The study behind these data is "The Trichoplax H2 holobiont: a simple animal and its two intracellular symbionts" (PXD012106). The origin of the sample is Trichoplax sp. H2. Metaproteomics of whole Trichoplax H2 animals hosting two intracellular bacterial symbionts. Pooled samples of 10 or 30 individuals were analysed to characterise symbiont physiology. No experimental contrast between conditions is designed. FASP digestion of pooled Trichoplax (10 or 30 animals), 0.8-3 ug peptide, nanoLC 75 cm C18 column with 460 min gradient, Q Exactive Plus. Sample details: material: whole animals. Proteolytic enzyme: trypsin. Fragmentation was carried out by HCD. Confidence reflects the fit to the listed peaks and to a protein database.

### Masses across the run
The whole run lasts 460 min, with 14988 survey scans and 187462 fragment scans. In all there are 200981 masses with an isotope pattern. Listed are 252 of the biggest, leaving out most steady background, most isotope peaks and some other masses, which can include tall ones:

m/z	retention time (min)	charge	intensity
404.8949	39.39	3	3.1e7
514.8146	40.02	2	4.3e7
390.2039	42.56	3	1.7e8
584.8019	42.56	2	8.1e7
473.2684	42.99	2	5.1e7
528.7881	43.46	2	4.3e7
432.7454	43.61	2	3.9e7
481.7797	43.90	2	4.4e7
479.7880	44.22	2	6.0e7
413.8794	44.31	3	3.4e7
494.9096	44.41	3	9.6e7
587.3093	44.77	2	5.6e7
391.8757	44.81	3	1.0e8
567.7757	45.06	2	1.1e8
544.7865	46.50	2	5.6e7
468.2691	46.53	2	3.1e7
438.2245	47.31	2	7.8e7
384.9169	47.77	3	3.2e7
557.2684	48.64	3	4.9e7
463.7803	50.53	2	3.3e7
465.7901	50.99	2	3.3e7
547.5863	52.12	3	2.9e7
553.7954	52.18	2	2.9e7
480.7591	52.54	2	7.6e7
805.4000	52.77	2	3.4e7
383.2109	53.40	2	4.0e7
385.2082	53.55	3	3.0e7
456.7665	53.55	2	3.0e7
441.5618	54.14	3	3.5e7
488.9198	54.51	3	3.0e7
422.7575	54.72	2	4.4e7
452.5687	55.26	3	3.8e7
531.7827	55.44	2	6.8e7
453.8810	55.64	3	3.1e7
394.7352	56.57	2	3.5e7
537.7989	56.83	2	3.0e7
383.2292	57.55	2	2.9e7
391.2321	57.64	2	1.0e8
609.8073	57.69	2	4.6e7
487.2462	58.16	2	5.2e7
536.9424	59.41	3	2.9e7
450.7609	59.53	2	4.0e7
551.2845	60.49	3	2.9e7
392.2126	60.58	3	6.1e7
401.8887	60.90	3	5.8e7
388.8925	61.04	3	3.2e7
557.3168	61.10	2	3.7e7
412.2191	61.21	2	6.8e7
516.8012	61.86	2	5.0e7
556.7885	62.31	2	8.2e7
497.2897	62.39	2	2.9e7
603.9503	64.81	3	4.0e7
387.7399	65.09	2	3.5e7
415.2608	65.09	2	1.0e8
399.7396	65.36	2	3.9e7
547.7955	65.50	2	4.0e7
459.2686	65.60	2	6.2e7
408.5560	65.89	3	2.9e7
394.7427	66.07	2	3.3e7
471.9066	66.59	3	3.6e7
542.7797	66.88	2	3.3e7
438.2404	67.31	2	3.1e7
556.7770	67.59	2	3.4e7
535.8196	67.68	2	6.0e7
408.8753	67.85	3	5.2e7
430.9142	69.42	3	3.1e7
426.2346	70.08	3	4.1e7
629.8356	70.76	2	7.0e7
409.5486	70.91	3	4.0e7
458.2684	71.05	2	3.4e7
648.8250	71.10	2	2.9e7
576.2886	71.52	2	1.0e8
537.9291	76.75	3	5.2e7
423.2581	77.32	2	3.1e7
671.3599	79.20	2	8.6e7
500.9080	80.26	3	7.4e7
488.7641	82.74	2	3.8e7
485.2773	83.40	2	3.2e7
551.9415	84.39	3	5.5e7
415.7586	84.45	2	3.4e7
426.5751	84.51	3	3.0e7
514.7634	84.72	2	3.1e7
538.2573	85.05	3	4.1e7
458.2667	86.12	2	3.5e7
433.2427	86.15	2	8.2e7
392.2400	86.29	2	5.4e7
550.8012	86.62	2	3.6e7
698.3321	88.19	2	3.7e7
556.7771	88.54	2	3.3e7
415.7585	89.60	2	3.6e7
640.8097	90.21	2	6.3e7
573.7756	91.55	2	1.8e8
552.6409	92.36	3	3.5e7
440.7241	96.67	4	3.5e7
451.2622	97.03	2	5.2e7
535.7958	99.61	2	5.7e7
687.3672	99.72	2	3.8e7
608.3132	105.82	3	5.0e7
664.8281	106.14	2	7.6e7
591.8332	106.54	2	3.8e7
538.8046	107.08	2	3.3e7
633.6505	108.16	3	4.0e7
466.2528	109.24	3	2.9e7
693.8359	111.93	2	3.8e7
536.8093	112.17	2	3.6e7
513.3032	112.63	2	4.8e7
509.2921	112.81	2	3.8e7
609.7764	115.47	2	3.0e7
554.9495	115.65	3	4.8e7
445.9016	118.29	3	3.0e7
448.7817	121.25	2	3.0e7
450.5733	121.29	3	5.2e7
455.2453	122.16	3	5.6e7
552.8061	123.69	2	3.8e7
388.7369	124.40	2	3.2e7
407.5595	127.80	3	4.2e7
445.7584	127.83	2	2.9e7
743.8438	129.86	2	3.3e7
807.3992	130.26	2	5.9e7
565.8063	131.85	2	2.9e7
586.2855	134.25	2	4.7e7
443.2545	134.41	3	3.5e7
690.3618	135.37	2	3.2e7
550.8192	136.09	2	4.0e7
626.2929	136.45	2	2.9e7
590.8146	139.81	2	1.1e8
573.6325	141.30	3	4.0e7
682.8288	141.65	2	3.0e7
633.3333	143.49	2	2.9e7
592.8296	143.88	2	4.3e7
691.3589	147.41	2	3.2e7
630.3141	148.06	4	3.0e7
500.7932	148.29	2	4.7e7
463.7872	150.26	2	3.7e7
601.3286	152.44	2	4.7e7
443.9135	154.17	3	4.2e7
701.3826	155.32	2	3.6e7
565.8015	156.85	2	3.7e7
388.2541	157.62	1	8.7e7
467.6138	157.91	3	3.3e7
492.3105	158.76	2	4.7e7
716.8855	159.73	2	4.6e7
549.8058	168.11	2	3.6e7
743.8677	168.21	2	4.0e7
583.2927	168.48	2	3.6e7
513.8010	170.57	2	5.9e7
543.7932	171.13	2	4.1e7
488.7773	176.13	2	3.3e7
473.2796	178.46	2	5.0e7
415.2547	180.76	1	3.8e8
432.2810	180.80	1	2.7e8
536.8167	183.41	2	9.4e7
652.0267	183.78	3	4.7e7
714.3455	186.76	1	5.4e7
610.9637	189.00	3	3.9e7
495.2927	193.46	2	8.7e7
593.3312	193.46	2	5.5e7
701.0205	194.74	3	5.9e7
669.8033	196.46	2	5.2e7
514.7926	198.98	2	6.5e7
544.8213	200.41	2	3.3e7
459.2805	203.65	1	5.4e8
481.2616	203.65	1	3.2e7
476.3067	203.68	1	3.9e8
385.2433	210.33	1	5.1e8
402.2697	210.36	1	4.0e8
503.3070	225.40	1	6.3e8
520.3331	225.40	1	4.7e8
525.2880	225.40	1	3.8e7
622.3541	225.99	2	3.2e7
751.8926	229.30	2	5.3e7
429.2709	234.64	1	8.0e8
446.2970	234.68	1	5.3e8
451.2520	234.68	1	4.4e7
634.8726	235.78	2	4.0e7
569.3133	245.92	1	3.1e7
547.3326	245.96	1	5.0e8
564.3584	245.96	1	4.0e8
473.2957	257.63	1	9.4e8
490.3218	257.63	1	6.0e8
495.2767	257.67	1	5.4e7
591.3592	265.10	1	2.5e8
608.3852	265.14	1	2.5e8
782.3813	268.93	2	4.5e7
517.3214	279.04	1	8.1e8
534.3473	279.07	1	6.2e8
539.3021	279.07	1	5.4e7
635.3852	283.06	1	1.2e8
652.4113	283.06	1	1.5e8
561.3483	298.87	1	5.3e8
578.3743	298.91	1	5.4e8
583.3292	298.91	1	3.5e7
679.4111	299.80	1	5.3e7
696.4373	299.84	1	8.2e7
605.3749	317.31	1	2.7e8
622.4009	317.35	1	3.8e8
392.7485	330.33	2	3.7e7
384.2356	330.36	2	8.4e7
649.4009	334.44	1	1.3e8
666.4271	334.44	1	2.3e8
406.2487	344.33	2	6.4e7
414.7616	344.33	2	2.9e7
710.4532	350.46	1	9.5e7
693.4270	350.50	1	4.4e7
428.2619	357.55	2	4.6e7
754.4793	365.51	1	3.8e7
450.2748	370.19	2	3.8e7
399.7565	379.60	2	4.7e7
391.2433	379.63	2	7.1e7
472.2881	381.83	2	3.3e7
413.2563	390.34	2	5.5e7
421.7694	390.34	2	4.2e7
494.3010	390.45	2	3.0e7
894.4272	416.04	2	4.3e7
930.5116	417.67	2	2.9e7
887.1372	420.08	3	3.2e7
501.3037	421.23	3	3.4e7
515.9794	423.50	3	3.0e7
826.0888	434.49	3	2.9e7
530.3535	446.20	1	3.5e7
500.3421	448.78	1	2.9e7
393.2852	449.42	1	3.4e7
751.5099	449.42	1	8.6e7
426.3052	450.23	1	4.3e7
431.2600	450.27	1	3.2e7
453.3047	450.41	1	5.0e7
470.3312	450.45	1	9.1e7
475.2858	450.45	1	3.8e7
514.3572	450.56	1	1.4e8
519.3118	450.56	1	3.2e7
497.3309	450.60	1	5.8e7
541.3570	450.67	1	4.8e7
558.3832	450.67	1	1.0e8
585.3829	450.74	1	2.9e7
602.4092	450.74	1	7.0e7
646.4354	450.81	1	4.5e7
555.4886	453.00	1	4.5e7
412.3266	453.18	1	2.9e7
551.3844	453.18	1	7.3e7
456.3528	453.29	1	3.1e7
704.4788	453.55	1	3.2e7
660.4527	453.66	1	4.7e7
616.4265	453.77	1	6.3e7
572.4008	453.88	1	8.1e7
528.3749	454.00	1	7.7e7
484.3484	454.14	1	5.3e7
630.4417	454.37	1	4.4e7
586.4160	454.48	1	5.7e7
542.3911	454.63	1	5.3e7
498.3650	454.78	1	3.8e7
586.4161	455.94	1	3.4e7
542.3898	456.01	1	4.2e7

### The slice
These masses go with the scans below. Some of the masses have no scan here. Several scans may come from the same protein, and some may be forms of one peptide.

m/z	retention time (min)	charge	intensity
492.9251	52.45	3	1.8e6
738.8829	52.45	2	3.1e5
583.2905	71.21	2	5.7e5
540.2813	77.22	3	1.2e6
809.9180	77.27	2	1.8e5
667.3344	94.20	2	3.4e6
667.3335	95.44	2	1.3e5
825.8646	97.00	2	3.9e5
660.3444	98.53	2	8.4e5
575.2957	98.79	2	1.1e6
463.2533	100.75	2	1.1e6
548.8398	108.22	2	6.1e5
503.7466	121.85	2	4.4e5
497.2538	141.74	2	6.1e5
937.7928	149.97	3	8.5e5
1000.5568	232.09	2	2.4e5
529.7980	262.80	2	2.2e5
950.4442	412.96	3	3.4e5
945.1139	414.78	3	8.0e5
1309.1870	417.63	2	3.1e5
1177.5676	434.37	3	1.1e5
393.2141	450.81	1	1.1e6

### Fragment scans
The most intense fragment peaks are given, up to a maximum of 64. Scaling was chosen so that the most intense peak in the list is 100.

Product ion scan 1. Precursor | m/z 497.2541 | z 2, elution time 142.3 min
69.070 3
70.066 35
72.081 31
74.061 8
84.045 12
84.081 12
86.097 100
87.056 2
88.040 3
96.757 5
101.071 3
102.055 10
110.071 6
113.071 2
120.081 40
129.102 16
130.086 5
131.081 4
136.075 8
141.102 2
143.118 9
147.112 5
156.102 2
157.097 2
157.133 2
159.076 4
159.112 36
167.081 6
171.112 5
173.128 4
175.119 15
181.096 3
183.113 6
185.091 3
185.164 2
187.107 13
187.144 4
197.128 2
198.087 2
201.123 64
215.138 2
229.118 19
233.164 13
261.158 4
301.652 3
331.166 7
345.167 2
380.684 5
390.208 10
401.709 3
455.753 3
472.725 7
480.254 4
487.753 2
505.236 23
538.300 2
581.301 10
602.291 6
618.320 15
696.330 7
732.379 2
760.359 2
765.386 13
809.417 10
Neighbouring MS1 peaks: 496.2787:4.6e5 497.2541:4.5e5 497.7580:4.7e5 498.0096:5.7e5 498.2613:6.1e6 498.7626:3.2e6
Top hit: DIFIDSQR
Confidence: 99%
Peaks accounted for:
84.05: imm(Q-NH3)
86.10: imm(L/I)
88.04: a1
101.07: imm(Q)
120.08: imm(F)
175.12: y1
201.12: a2
229.12: b2
233.16: internal IF-CO
261.16: internal IF
390.21: y3
505.24: y4
618.32: y5
765.39: y6

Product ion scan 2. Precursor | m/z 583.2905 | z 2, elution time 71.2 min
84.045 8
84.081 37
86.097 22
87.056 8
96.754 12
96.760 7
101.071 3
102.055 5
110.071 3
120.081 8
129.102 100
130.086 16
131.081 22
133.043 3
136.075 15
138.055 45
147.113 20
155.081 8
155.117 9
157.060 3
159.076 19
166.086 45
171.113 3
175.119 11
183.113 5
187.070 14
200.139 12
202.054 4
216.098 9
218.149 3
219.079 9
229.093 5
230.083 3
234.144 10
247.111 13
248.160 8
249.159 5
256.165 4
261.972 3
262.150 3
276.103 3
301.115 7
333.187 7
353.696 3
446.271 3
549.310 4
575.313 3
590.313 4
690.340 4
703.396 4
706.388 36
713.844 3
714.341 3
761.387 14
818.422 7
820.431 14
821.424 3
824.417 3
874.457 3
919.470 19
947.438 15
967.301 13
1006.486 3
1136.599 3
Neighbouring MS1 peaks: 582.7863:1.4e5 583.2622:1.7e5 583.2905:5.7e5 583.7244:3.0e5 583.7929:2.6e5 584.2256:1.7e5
Top hit: VM[+15.9949]TDIQEVSK
Confidence: 99%
Peaks accounted for:
84.05: imm(E-H2O)
84.08: imm(K-NH3)
86.10: imm(L/I)
101.07: imm(Q)
102.06: imm(E)
129.10: y1-H2O
130.09: y1-NH3
147.11: y1
183.11: b2-CH4SO
234.14: y2
247.11: b2
590.31: y5
703.40: y6
818.42: y7
919.47: y8

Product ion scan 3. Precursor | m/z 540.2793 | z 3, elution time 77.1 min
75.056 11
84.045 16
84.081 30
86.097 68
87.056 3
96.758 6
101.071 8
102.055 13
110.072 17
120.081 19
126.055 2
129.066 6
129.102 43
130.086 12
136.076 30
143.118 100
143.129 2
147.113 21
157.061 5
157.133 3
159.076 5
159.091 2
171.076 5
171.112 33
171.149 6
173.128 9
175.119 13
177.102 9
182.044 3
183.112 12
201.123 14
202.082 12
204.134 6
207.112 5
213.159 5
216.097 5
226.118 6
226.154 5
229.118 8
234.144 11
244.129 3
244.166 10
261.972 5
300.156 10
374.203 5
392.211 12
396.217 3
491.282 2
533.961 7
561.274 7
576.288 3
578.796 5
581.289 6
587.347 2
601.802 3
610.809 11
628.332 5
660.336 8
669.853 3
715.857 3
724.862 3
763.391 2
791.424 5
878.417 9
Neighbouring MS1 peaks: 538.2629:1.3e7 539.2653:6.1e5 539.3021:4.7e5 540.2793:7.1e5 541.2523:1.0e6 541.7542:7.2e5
Top hit: GIEVVDKDGNTVGTSK
Confidence: 99%
Peaks accounted for:
84.05: imm(E-H2O)
84.08: imm(K-NH3)
86.10: imm(L/I)
87.06: imm(N)
102.06: imm(E)
129.10: y1-H2O
130.09: y1-NH3
143.12: a2
147.11: y1
159.08: internal GT
171.11: b2
173.13: internal TV-CO
183.11: internal TV-H2O
201.12: internal TV
216.10: internal NT
229.12: internal EV
234.14: y2
244.13: internal DK
300.16: b3
374.20: y4-H2O
392.21: y4
491.28: y5
561.27: y11^2
601.80: y12-H2O^2
610.81: y12^2
660.34: y13^2
715.86: y14-H2O^2
724.86: y14^2
763.39: y8
878.42: y9

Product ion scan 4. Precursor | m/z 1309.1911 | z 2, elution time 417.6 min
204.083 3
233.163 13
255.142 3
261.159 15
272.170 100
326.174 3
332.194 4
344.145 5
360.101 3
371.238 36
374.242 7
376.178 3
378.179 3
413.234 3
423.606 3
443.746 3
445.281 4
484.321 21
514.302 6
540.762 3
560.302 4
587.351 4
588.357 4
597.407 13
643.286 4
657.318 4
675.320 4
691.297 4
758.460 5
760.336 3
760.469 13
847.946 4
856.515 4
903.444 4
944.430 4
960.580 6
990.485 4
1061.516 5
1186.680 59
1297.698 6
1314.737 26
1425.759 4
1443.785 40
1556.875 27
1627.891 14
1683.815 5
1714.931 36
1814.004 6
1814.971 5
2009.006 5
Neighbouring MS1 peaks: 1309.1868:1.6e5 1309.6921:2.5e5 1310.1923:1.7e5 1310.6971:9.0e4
Top hit: FLLADDEVSALEQPESLYLLVPR
Confidence: 99%
Peaks accounted for:
233.16: a2
255.14: y2-NH3
261.16: b2
272.17: y2
344.15: internal DEV
360.10: internal DDE
371.24: y3
374.24: b3
445.28: b4
484.32: y4
560.30: b5
597.41: y5
657.32: b6-H2O
760.47: y6
903.44: b8
960.58: y8
990.49: b9
1061.52: b10
1186.68: y10
1297.70: y11-NH3
1314.74: y11
1425.76: y12-H2O
1443.79: y12
1556.88: y13
1627.89: y14
1714.93: y15
1814.00: y16

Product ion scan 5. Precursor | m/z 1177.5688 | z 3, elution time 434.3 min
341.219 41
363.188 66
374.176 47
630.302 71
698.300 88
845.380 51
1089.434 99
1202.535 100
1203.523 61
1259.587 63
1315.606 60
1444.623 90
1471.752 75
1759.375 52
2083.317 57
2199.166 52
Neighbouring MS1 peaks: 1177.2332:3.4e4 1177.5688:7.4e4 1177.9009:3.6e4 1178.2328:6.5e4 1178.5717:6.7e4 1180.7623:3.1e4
Top hit: ADVVEDKEMIELVQLEMLEILDEFGYDSEK picked at isotope +1
Confidence: 90%
Peaks accounted for:
341.22: internal LVQ
363.19: y3
374.18: internal EMI
630.30: b11^2
698.30: y6
845.38: y7
1089.43: y9
1202.54: y10
1259.59: b11
1315.61: y11
1444.62: y12
1471.75: b13

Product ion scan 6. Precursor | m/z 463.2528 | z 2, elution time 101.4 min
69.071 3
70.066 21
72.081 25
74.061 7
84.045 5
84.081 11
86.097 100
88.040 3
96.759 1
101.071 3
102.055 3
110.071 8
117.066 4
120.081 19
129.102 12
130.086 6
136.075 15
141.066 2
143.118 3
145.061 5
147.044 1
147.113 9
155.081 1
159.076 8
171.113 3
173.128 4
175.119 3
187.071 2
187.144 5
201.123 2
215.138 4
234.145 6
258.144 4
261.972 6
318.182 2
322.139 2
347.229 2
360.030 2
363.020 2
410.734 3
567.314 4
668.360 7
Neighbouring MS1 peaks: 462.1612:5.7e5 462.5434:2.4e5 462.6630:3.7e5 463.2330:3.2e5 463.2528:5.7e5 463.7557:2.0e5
Top hit: SGLTGYISK
Confidence: 99%
Peaks accounted for:
74.06: imm(T)
84.08: imm(K-NH3)
86.10: imm(L/I)
117.07: a2
129.10: y1-H2O
130.09: y1-NH3
136.08: imm(Y)
141.07: internal TG-H2O
143.12: internal GL-CO
145.06: b2
147.11: y1
159.08: internal TG
171.11: internal GL
173.13: internal IS-CO
187.14: internal LT-CO
201.12: internal IS
215.14: internal LT
234.15: y2
258.14: b3
322.14: internal TGY
347.23: y3
410.73: y8-H2O^2
567.31: y5
668.36: y6

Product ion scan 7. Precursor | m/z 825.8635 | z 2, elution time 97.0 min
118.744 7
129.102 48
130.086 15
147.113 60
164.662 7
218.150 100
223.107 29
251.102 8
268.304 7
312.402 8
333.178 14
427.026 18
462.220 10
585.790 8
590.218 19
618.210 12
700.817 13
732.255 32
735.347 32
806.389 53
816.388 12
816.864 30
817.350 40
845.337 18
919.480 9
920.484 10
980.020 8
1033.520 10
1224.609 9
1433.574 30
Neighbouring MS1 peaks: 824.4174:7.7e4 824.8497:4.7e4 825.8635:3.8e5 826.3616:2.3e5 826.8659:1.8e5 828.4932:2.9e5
Top hit: SYDDHNIASSVEDAK
Confidence: 99%
Peaks accounted for:
129.10: y1-H2O
130.09: y1-NH3
147.11: y1
218.15: y2
223.11: a2
251.10: b2
333.18: y3
462.22: y4
585.79: y11^2
590.22: a5
618.21: b5
700.82: y13^2
732.26: b6
735.35: y7
806.39: y8
816.86: precursor-H2O^2
817.35: precursor-NH3^2
845.34: b7
919.48: y9
920.48: y9+i
1033.52: y10
1433.57: b13

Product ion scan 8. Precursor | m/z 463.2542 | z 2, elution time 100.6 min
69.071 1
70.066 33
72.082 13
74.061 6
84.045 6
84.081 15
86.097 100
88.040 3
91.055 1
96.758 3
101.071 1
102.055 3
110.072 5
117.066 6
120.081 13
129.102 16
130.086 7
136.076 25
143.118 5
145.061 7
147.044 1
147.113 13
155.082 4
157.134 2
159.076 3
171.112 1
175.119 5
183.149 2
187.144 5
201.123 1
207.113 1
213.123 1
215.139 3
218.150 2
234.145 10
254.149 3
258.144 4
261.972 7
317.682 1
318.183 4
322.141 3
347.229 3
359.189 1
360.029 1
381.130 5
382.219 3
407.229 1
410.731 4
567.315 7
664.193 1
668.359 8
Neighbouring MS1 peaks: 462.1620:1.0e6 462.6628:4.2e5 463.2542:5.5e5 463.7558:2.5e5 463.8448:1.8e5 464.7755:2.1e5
The same precursor as scan 6. The peaks in common include that scan's b2, b3, y1, y2, y3, y5 and y6.
Top hit: SGLTGYISK
Confidence: 99%
Peaks accounted for:
74.06: imm(T)
84.08: imm(K-NH3)
86.10: imm(L/I)
117.07: a2
129.10: y1-H2O
130.09: y1-NH3
136.08: imm(Y)
143.12: internal GL-CO
145.06: b2
147.11: y1
159.08: internal TG
171.11: internal GL
187.14: internal LT-CO
201.12: internal IS
215.14: internal LT
234.15: y2
258.14: b3
322.14: internal TGY
347.23: y3
359.19: b4
382.22: y7-H2O^2
410.73: y8-H2O^2
567.32: y5
668.36: y6

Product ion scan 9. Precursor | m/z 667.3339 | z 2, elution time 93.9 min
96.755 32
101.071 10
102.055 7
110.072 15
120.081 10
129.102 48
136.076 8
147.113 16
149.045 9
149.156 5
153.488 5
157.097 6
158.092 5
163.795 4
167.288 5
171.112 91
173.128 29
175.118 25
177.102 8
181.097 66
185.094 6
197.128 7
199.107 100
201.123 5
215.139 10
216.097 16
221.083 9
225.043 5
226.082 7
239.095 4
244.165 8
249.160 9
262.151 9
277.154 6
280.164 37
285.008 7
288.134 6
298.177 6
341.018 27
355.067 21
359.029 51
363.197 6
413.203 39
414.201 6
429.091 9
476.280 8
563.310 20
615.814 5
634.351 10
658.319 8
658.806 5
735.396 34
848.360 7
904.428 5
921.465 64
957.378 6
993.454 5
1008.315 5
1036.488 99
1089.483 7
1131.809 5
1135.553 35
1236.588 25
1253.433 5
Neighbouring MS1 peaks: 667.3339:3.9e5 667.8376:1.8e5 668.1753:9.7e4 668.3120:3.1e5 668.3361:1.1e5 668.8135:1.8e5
Top hit: PTVDGETASLSTR
Confidence: 99%
Peaks accounted for:
102.06: imm(E)
158.09: y1-NH3
171.11: a2
173.13: internal TV-CO
175.12: y1
181.10: b2-H2O
199.11: b2
201.12: internal TV
280.16: b3-H2O
298.18: b3
363.20: y3
413.20: b4
476.28: y4
563.31: y5
634.35: y6
658.32: precursor-H2O^2
735.40: y7
904.43: y9-NH3
921.47: y9
1036.49: y10
1135.55: y11
1236.59: y12

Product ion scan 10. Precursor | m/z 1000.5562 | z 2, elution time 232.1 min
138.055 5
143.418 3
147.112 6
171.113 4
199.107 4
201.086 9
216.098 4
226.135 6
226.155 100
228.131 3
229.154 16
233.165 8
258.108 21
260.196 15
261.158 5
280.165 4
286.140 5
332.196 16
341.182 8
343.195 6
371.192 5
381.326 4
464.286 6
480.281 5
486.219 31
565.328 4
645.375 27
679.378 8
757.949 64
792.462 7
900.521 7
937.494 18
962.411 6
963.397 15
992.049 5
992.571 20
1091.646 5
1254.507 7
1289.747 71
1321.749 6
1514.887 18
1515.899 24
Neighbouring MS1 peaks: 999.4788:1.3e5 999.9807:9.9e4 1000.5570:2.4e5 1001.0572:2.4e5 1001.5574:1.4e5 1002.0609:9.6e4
Top hit: no reliable match

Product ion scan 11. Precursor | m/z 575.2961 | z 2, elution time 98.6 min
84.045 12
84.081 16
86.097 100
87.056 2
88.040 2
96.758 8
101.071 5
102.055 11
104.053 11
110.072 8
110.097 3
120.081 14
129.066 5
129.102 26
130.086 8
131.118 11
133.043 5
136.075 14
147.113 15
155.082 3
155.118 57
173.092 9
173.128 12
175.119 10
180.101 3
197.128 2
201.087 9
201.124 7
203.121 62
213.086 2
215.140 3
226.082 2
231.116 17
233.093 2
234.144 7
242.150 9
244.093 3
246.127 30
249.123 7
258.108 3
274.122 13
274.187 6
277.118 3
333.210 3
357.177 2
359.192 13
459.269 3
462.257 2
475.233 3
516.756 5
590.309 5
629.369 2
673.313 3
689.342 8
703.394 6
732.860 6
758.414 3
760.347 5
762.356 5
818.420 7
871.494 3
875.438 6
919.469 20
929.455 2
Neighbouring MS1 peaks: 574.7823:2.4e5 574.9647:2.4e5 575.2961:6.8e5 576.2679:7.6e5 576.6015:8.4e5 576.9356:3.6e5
Relative to scan 2, the neutral mass is about 15.99 Da lighter. The peaks in common include scan 2's y1, y2, y5, y6, y7 and y8. Shifted by that mass: scan 2's b2 to 231.12.
Top hit: VMTDIQEVSK
Confidence: 99%
Peaks accounted for:
84.05: imm(E-H2O)
84.08: imm(K-NH3)
86.10: imm(L/I)
88.04: imm(D)
101.07: imm(Q)
102.06: imm(E)
104.05: imm(M)
129.10: y1-H2O
130.09: y1-NH3
147.11: y1
203.12: a2
231.12: b2
233.09: internal MT
234.14: y2
242.15: internal IQ
258.11: internal QE
333.21: y3
357.18: internal DIQ
462.26: y4
516.76: y9-H2O^2
590.31: y5
703.39: y6
818.42: y7
919.47: y8

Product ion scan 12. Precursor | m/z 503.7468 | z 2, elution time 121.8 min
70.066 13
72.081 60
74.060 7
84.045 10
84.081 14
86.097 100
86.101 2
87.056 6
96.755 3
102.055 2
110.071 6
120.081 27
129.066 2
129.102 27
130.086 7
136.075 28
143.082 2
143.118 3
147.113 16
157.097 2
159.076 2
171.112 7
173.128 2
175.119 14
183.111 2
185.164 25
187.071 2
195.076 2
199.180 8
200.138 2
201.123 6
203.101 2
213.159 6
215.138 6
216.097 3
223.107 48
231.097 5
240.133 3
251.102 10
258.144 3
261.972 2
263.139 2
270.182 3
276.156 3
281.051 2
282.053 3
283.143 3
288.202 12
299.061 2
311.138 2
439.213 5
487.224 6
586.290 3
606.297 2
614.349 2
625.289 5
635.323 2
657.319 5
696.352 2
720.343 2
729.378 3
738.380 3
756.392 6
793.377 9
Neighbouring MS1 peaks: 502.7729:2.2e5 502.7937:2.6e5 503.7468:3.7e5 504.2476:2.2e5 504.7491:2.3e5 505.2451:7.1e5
Top hit: SYVAFYEK
Confidence: 99%
Peaks accounted for:
72.08: imm(V)
84.05: imm(E-H2O)
84.08: imm(K-NH3)
102.06: imm(E)
120.08: imm(F)
129.10: y1-H2O
130.09: y1-NH3
136.08: imm(Y)
147.11: y1
223.11: a2
251.10: b2
258.14: y2-H2O
276.16: y2
439.21: y3
586.29: y4
657.32: y5
738.38: y6-H2O
756.39: y6

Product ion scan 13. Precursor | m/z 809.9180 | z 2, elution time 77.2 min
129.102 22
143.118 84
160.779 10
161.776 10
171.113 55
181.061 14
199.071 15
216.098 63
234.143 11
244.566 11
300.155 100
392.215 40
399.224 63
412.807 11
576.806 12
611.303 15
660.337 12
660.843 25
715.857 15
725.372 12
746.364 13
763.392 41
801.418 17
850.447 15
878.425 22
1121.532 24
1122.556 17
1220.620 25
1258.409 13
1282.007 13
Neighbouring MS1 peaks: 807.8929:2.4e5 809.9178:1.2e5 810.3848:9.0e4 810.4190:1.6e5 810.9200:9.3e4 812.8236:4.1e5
Same neutral mass as scan 3, in a different charge state and at about the same time. The peaks in common include that scan's b2, b3, y2, y4, y8, y9 and y13^2.
Top hit: GIEVVDKDGNTVGTSK
Confidence: 99%
Peaks accounted for:
129.10: y1-H2O
143.12: a2
171.11: b2
216.10: internal NT
234.14: y2
300.16: b3
392.22: y4
399.22: b4
660.34: y13^2
715.86: y14-H2O^2
746.36: y8-NH3
763.39: y8
801.42: precursor-NH3^2
878.43: y9
1121.53: y11
1220.62: y12

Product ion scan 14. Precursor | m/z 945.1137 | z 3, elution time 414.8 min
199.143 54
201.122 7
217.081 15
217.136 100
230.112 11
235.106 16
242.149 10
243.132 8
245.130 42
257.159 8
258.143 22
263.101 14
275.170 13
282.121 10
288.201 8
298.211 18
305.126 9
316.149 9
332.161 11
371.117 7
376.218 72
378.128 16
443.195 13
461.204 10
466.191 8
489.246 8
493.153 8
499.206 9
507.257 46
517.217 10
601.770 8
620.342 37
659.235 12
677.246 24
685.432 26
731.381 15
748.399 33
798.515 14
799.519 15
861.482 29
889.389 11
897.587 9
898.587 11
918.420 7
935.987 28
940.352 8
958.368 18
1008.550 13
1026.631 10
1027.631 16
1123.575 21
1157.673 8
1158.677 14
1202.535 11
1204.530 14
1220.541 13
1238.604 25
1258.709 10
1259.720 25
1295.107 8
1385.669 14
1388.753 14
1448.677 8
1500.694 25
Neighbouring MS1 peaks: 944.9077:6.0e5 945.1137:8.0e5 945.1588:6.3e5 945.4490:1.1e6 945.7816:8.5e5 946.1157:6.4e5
Top hit: MLSEVDKDGSGTIDFDDFLQLMTQK
Confidence: 99%
Peaks accounted for:
201.12: internal LS
217.08: internal SE
217.14: a2
230.11: internal TQ
235.11: internal DF-CO
242.15: internal LQ
245.13: b2
257.16: y2-H2O
258.14: y2-NH3
263.10: internal DF
275.17: y2
316.15: internal SEV
332.16: b3
376.22: y3
378.13: internal DFD
443.20: b4-H2O
461.20: b4
489.25: y4-H2O
493.15: internal DFDD
507.26: y4
601.77: b12-H2O^2
620.34: y5
748.40: y6
861.48: y7
918.42: b8
1008.55: y8
1123.58: y9
1202.54: b12-H2O
1220.54: b12
1238.60: y10
1295.11: y23^2
1385.67: y11
1500.69: y12
Further peaks fit a co-eluting peptide: QDGSLETMEVLGNLILR (2+, m/z 944.50): y2 288.20, y6 685.43, y7 798.52, y8 897.59, y9 1026.63, y10 1157.67, y11 1258.71

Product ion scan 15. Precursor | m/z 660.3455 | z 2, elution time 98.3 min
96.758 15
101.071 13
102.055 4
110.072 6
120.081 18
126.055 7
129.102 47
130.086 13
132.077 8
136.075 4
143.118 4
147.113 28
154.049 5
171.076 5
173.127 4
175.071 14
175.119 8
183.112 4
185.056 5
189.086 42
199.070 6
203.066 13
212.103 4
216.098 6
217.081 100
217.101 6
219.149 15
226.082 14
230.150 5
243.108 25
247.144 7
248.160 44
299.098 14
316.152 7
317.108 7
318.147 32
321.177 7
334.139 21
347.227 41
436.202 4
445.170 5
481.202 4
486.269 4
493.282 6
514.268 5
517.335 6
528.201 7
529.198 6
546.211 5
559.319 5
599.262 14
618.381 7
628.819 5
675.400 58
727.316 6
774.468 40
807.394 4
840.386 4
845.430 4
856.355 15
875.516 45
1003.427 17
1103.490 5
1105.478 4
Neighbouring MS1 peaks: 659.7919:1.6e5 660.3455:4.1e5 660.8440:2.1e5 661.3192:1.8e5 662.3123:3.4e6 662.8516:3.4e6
Top hit: DSNQTVGTGIVTK
Confidence: 99%
Peaks accounted for:
101.07: imm(Q)
129.10: y1-H2O
130.09: y1-NH3
147.11: y1
175.07: a2
185.06: b2-H2O
203.07: b2
216.10: internal GTG
230.15: y2-H2O
243.11: internal NQ
248.16: y2
299.10: b3-H2O
317.11: b3
347.23: y3
445.17: b4
493.28: y10-H2O^2
517.34: y5
528.20: b5-H2O
546.21: b5
559.32: y11^2
618.38: y6
675.40: y7
774.47: y8
875.52: y9

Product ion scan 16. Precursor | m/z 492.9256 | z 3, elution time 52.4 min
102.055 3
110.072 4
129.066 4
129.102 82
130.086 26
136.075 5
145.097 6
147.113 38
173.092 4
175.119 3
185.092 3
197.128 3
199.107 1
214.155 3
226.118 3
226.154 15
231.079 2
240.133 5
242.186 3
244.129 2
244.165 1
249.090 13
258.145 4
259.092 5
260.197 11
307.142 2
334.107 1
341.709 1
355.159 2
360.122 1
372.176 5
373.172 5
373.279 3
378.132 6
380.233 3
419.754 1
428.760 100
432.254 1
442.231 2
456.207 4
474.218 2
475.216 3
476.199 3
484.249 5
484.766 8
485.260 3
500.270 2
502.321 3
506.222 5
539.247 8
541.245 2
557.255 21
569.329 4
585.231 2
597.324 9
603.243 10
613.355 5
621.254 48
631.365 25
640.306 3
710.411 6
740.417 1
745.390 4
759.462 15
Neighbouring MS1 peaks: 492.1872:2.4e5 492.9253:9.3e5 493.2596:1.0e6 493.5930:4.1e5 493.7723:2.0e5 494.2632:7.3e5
Top hit: M[+15.9949]TEKDPKEEILK
Confidence: 99%
Peaks accounted for:
102.06: imm(E)
129.10: y1-H2O
130.09: y1-NH3
147.11: y1
185.09: b2-CH4SO
226.15: internal PK
231.08: b2-H2O
240.13: internal EK-H2O
242.19: y2-H2O
244.13: internal KD
249.09: b2
258.15: internal EK
259.09: internal EE
260.20: y2
355.16: internal EKD-H2O
360.12: b3-H2O
372.18: internal EEI
373.17: internal EKD
373.28: y3
378.13: b3
380.23: y6^2
419.75: y7-H2O^2
428.76: y7^2
442.23: b4-CH4SO
474.22: internal TEKD
485.26: internal EEIL
500.27: internal KEEI
502.32: y4
557.26: b5-CH4SO
597.32: internal PKEEI
603.24: b5-H2O
613.36: y5-H2O
621.25: b5
631.37: y5
710.41: internal PKEEIL
759.46: y6

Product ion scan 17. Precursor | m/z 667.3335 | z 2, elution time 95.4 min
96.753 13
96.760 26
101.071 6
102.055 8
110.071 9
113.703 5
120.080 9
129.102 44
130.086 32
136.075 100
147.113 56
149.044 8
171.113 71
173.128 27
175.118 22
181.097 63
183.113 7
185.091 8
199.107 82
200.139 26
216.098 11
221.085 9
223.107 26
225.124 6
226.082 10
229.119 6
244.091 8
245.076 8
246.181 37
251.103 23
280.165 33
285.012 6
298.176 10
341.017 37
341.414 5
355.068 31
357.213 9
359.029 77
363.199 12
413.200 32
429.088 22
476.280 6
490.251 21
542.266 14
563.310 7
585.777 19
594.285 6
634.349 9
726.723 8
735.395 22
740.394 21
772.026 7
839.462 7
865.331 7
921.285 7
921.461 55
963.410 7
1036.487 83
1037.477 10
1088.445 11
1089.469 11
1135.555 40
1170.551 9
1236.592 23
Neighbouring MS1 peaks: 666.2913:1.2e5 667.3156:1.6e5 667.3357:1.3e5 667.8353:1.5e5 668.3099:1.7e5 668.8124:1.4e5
Same precursor as scan 9, but 2 min later. The peaks in common include scan 9's y4, y5, y6, y7, y9, y10, y11 and y12.
Top hit: PTVDGETASLSTR
Confidence: 99%
Peaks accounted for:
102.06: imm(E)
171.11: a2
175.12: y1
181.10: b2-H2O
199.11: b2
280.17: b3-H2O
298.18: b3
363.20: y3
413.20: b4
476.28: y4
563.31: y5
634.35: y6
735.40: y7
921.46: y9
1036.49: y10
1135.56: y11
1236.59: y12

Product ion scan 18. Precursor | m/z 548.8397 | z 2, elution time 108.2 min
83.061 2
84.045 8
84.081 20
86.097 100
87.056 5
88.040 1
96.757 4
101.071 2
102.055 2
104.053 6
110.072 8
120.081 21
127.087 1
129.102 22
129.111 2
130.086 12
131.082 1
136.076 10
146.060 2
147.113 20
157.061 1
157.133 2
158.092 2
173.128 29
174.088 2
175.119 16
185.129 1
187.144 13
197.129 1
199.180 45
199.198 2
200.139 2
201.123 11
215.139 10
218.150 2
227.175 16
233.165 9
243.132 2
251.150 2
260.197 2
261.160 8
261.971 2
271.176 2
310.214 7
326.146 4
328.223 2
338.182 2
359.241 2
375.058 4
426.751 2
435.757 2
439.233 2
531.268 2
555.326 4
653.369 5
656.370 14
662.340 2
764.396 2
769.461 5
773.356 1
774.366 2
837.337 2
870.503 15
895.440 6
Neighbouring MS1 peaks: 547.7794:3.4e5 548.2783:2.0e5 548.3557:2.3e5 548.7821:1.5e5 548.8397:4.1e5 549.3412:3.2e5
Top hit: LLTLTSHIAK
Confidence: 99%
Peaks accounted for:
84.08: imm(K-NH3)
86.10: imm(L/I)
110.07: imm(H)
129.10: y1-H2O
130.09: y1-NH3
147.11: y1
157.13: internal IA-CO
185.13: internal IA
187.14: internal LT-CO
197.13: internal LT-H2O
199.18: a2
200.14: y2-H2O
201.12: y2-NH3
215.14: internal LT
218.15: y2
227.18: b2
251.15: internal HI
310.21: b3-H2O
326.15: internal TSH
328.22: b3
338.18: internal SHI
426.75: y8-H2O^2
435.76: y8^2
439.23: internal LTSH
555.33: y5
656.37: y6
769.46: y7
870.50: y8

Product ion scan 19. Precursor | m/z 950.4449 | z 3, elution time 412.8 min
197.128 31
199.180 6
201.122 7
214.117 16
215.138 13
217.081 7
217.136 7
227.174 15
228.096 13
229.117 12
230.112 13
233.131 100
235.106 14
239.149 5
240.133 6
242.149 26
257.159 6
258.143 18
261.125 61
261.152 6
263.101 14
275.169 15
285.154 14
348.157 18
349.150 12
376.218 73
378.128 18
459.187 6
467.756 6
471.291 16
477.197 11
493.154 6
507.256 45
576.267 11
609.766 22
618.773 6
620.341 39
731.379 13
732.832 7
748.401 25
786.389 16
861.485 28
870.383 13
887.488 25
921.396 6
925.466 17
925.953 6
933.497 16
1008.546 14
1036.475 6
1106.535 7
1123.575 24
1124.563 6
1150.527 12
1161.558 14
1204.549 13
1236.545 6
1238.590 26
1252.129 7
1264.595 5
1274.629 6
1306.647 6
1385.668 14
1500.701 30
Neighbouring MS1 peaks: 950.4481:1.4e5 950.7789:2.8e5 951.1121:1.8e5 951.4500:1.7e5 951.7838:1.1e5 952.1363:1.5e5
Against scan 14, this peptide measures about 15.99 Da heavier. Recurring here: that scan's y5, y6, y7, y8, y9, y10, y11 and y12. Shifted by that mass: that scan's b2 to 261.13, b3 to 348.16, b4 to 477.20, b12 to 1236.55.
Top hit: M[+15.9949]LSEVDKDGSGTIDFDDFLQLMTQK
Confidence: 99%
Peaks accounted for:
197.13: b2-CH4SO
201.12: internal LS
215.14: internal TI
217.08: internal SE
229.12: internal EV
230.11: internal TQ
233.13: a2
235.11: internal DF-CO
242.15: internal LQ
257.16: y2-H2O
258.14: y2-NH3
261.13: b2
263.10: internal DF
275.17: y2
348.16: b3
376.22: y3
378.13: internal DFD
459.19: b4-H2O
477.20: b4
493.15: internal DFDD
507.26: y4
576.27: b5
609.77: b12-H2O^2
618.77: b12^2
620.34: y5
731.38: y6-NH3
732.83: b14^2
748.40: y6
861.49: y7
921.40: b17^2
1008.55: y8
1106.54: y9-NH3
1123.58: y9
1236.55: b12
1238.59: y10
1385.67: y11
1500.70: y12

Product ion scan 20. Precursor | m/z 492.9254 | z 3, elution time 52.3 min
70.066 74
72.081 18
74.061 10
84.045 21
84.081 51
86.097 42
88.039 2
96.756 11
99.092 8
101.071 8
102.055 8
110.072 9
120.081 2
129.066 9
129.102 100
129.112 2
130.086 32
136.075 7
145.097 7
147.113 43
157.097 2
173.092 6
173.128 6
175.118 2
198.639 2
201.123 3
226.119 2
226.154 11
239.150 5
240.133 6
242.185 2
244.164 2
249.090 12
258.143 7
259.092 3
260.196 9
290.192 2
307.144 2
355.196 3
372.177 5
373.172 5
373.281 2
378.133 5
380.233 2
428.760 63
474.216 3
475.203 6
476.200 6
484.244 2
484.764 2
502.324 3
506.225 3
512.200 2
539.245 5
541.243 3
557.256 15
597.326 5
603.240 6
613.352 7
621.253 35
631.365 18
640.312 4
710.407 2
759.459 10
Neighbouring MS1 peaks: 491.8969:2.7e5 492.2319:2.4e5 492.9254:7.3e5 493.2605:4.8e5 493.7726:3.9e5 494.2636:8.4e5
The same precursor as scan 16 and at about the same time. Shared peaks include that scan's y1, y2, y3, y4, y5, y6, y6^2 and y7^2.
Top hit: M[+15.9949]TEKDPKEEILK
Confidence: 99%
Peaks accounted for:
70.07: imm(P)
74.06: y1^2
84.05: imm(E-H2O)
84.08: imm(K-NH3)
86.10: imm(L/I)
88.04: imm(D)
102.06: imm(E)
129.10: y1-H2O
130.09: y1-NH3
147.11: y1
226.15: internal PK
240.13: internal EK-H2O
242.19: y2-H2O
249.09: b2
258.14: internal EK
259.09: internal EE
260.20: y2
355.20: internal PKE
372.18: internal EEI
373.17: internal EKD
373.28: y3
378.13: b3
380.23: y6^2
428.76: y7^2
474.22: internal TEKD
502.32: y4
506.23: b4
557.26: b5-CH4SO
597.33: internal PKEEI
603.24: b5-H2O
613.35: y5-H2O
621.25: b5
631.37: y5
710.41: internal PKEEIL
759.46: y6

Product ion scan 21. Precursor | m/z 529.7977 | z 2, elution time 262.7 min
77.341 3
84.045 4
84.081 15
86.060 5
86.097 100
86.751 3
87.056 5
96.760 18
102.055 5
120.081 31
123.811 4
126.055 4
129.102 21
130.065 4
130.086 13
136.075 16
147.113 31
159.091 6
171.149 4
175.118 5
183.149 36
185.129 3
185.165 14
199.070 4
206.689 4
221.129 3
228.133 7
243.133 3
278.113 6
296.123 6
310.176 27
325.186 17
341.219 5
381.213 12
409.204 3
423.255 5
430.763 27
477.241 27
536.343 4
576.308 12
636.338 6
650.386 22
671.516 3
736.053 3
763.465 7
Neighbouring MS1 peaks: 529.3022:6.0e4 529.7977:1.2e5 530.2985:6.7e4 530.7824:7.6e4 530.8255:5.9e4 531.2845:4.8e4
Top hit: [-17.0265]-QSPINIIYK
Confidence: 99%
Peaks accounted for:
84.05: a1
84.08: imm(K-NH3)
86.10: imm(L/I)
87.06: imm(N)
129.10: y1-H2O
130.09: y1-NH3
136.08: imm(Y)
147.11: y1
199.07: b2
228.13: internal IN
278.11: b3-H2O
296.12: b3
310.18: y2
325.19: internal PIN
341.22: internal INI
381.21: a4
409.20: b4
423.26: y3
430.76: y7^2
536.34: y4
636.34: b6
650.39: y5
763.47: y6

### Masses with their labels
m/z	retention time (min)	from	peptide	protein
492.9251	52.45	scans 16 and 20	M[+15.9949]TEKDPKEEILK	EF-hand domain-containing protein (B3RXF5)
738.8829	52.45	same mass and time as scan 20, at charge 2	M[+15.9949]TEKDPKEEILK	EF-hand domain-containing protein (B3RXF5)
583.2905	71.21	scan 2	VM[+15.9949]TDIQEVSK	Eukaryotic translation initiation factor 3 subunit M (B3RK58)
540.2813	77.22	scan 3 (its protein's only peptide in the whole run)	GIEVVDKDGNTVGTSK	Sidoreflexin (B3SAY8) (rests on one peptide)
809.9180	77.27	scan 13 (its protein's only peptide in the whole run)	GIEVVDKDGNTVGTSK	Sidoreflexin (B3SAY8) (rests on one peptide)
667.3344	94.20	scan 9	PTVDGETASLSTR	Eukaryotic translation initiation factor 3 subunit M (B3RK58)
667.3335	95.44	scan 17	PTVDGETASLSTR	Eukaryotic translation initiation factor 3 subunit M (B3RK58)
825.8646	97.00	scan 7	SYDDHNIASSVEDAK	Eukaryotic translation initiation factor 3 subunit M (B3RK58)
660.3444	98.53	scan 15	DSNQTVGTGIVTK	Elongation factor Tu (B3S4D8)
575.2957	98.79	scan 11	VMTDIQEVSK	Eukaryotic translation initiation factor 3 subunit M (B3RK58)
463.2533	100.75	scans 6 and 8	SGLTGYISK	Eukaryotic translation initiation factor 3 subunit M (B3RK58)
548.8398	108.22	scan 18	LLTLTSHIAK	Eukaryotic translation initiation factor 3 subunit M (B3RK58)
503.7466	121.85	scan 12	SYVAFYEK	Eukaryotic translation initiation factor 3 subunit M (B3RK58)
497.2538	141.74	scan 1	DIFIDSQR	Eukaryotic translation initiation factor 3 subunit M (B3RK58)
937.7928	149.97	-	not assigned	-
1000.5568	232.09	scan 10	not assigned	-
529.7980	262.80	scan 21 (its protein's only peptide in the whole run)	[-17.0265]-QSPINIIYK	carbonic anhydrase (B3RKE0) (rests on one peptide)
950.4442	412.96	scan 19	M[+15.9949]LSEVDKDGSGTIDFDDFLQLMTQK	EF-hand domain-containing protein (B3RXF5)
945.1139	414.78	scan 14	MLSEVDKDGSGTIDFDDFLQLMTQK	EF-hand domain-containing protein (B3RXF5)
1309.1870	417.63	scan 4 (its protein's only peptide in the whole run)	FLLADDEVSALEQPESLYLLVPR	Autophagy protein 5 (B3RNI0) (rests on one peptide)
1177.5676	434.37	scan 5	ADVVEDKEMIELVQLEMLEILDEFGYDSEK picked at isotope +1	Elongation factor Tu (B3S4D8)
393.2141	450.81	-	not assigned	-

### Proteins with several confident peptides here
- Scans 1, 2, 6, 7, 8, 9, 11, 12, 17 and 18: 7 peptides of Eukaryotic translation initiation factor 3 subunit M (TRIADDRAFT_63476, B3RK58, Trichoplax adhaerens). These scans cover residues 2-14, 96-104, 159-168, 189-196, 210-224, 270-277 and 298-307 of its 395 residues.
- Scans 5 and 15: 2 peptides of Elongation factor Tu (TRIADDRAFT_59049, B3S4D8, Trichoplax adhaerens). These scans cover residues 160-189 and 403-415 of its 418 residues.
- Scans 14, 16, 19 and 20: 2 peptides of EF-hand domain-containing protein (TRIADDRAFT_25393, B3RXF5, Trichoplax adhaerens). These scans cover residues 57-93 of its 157 residues.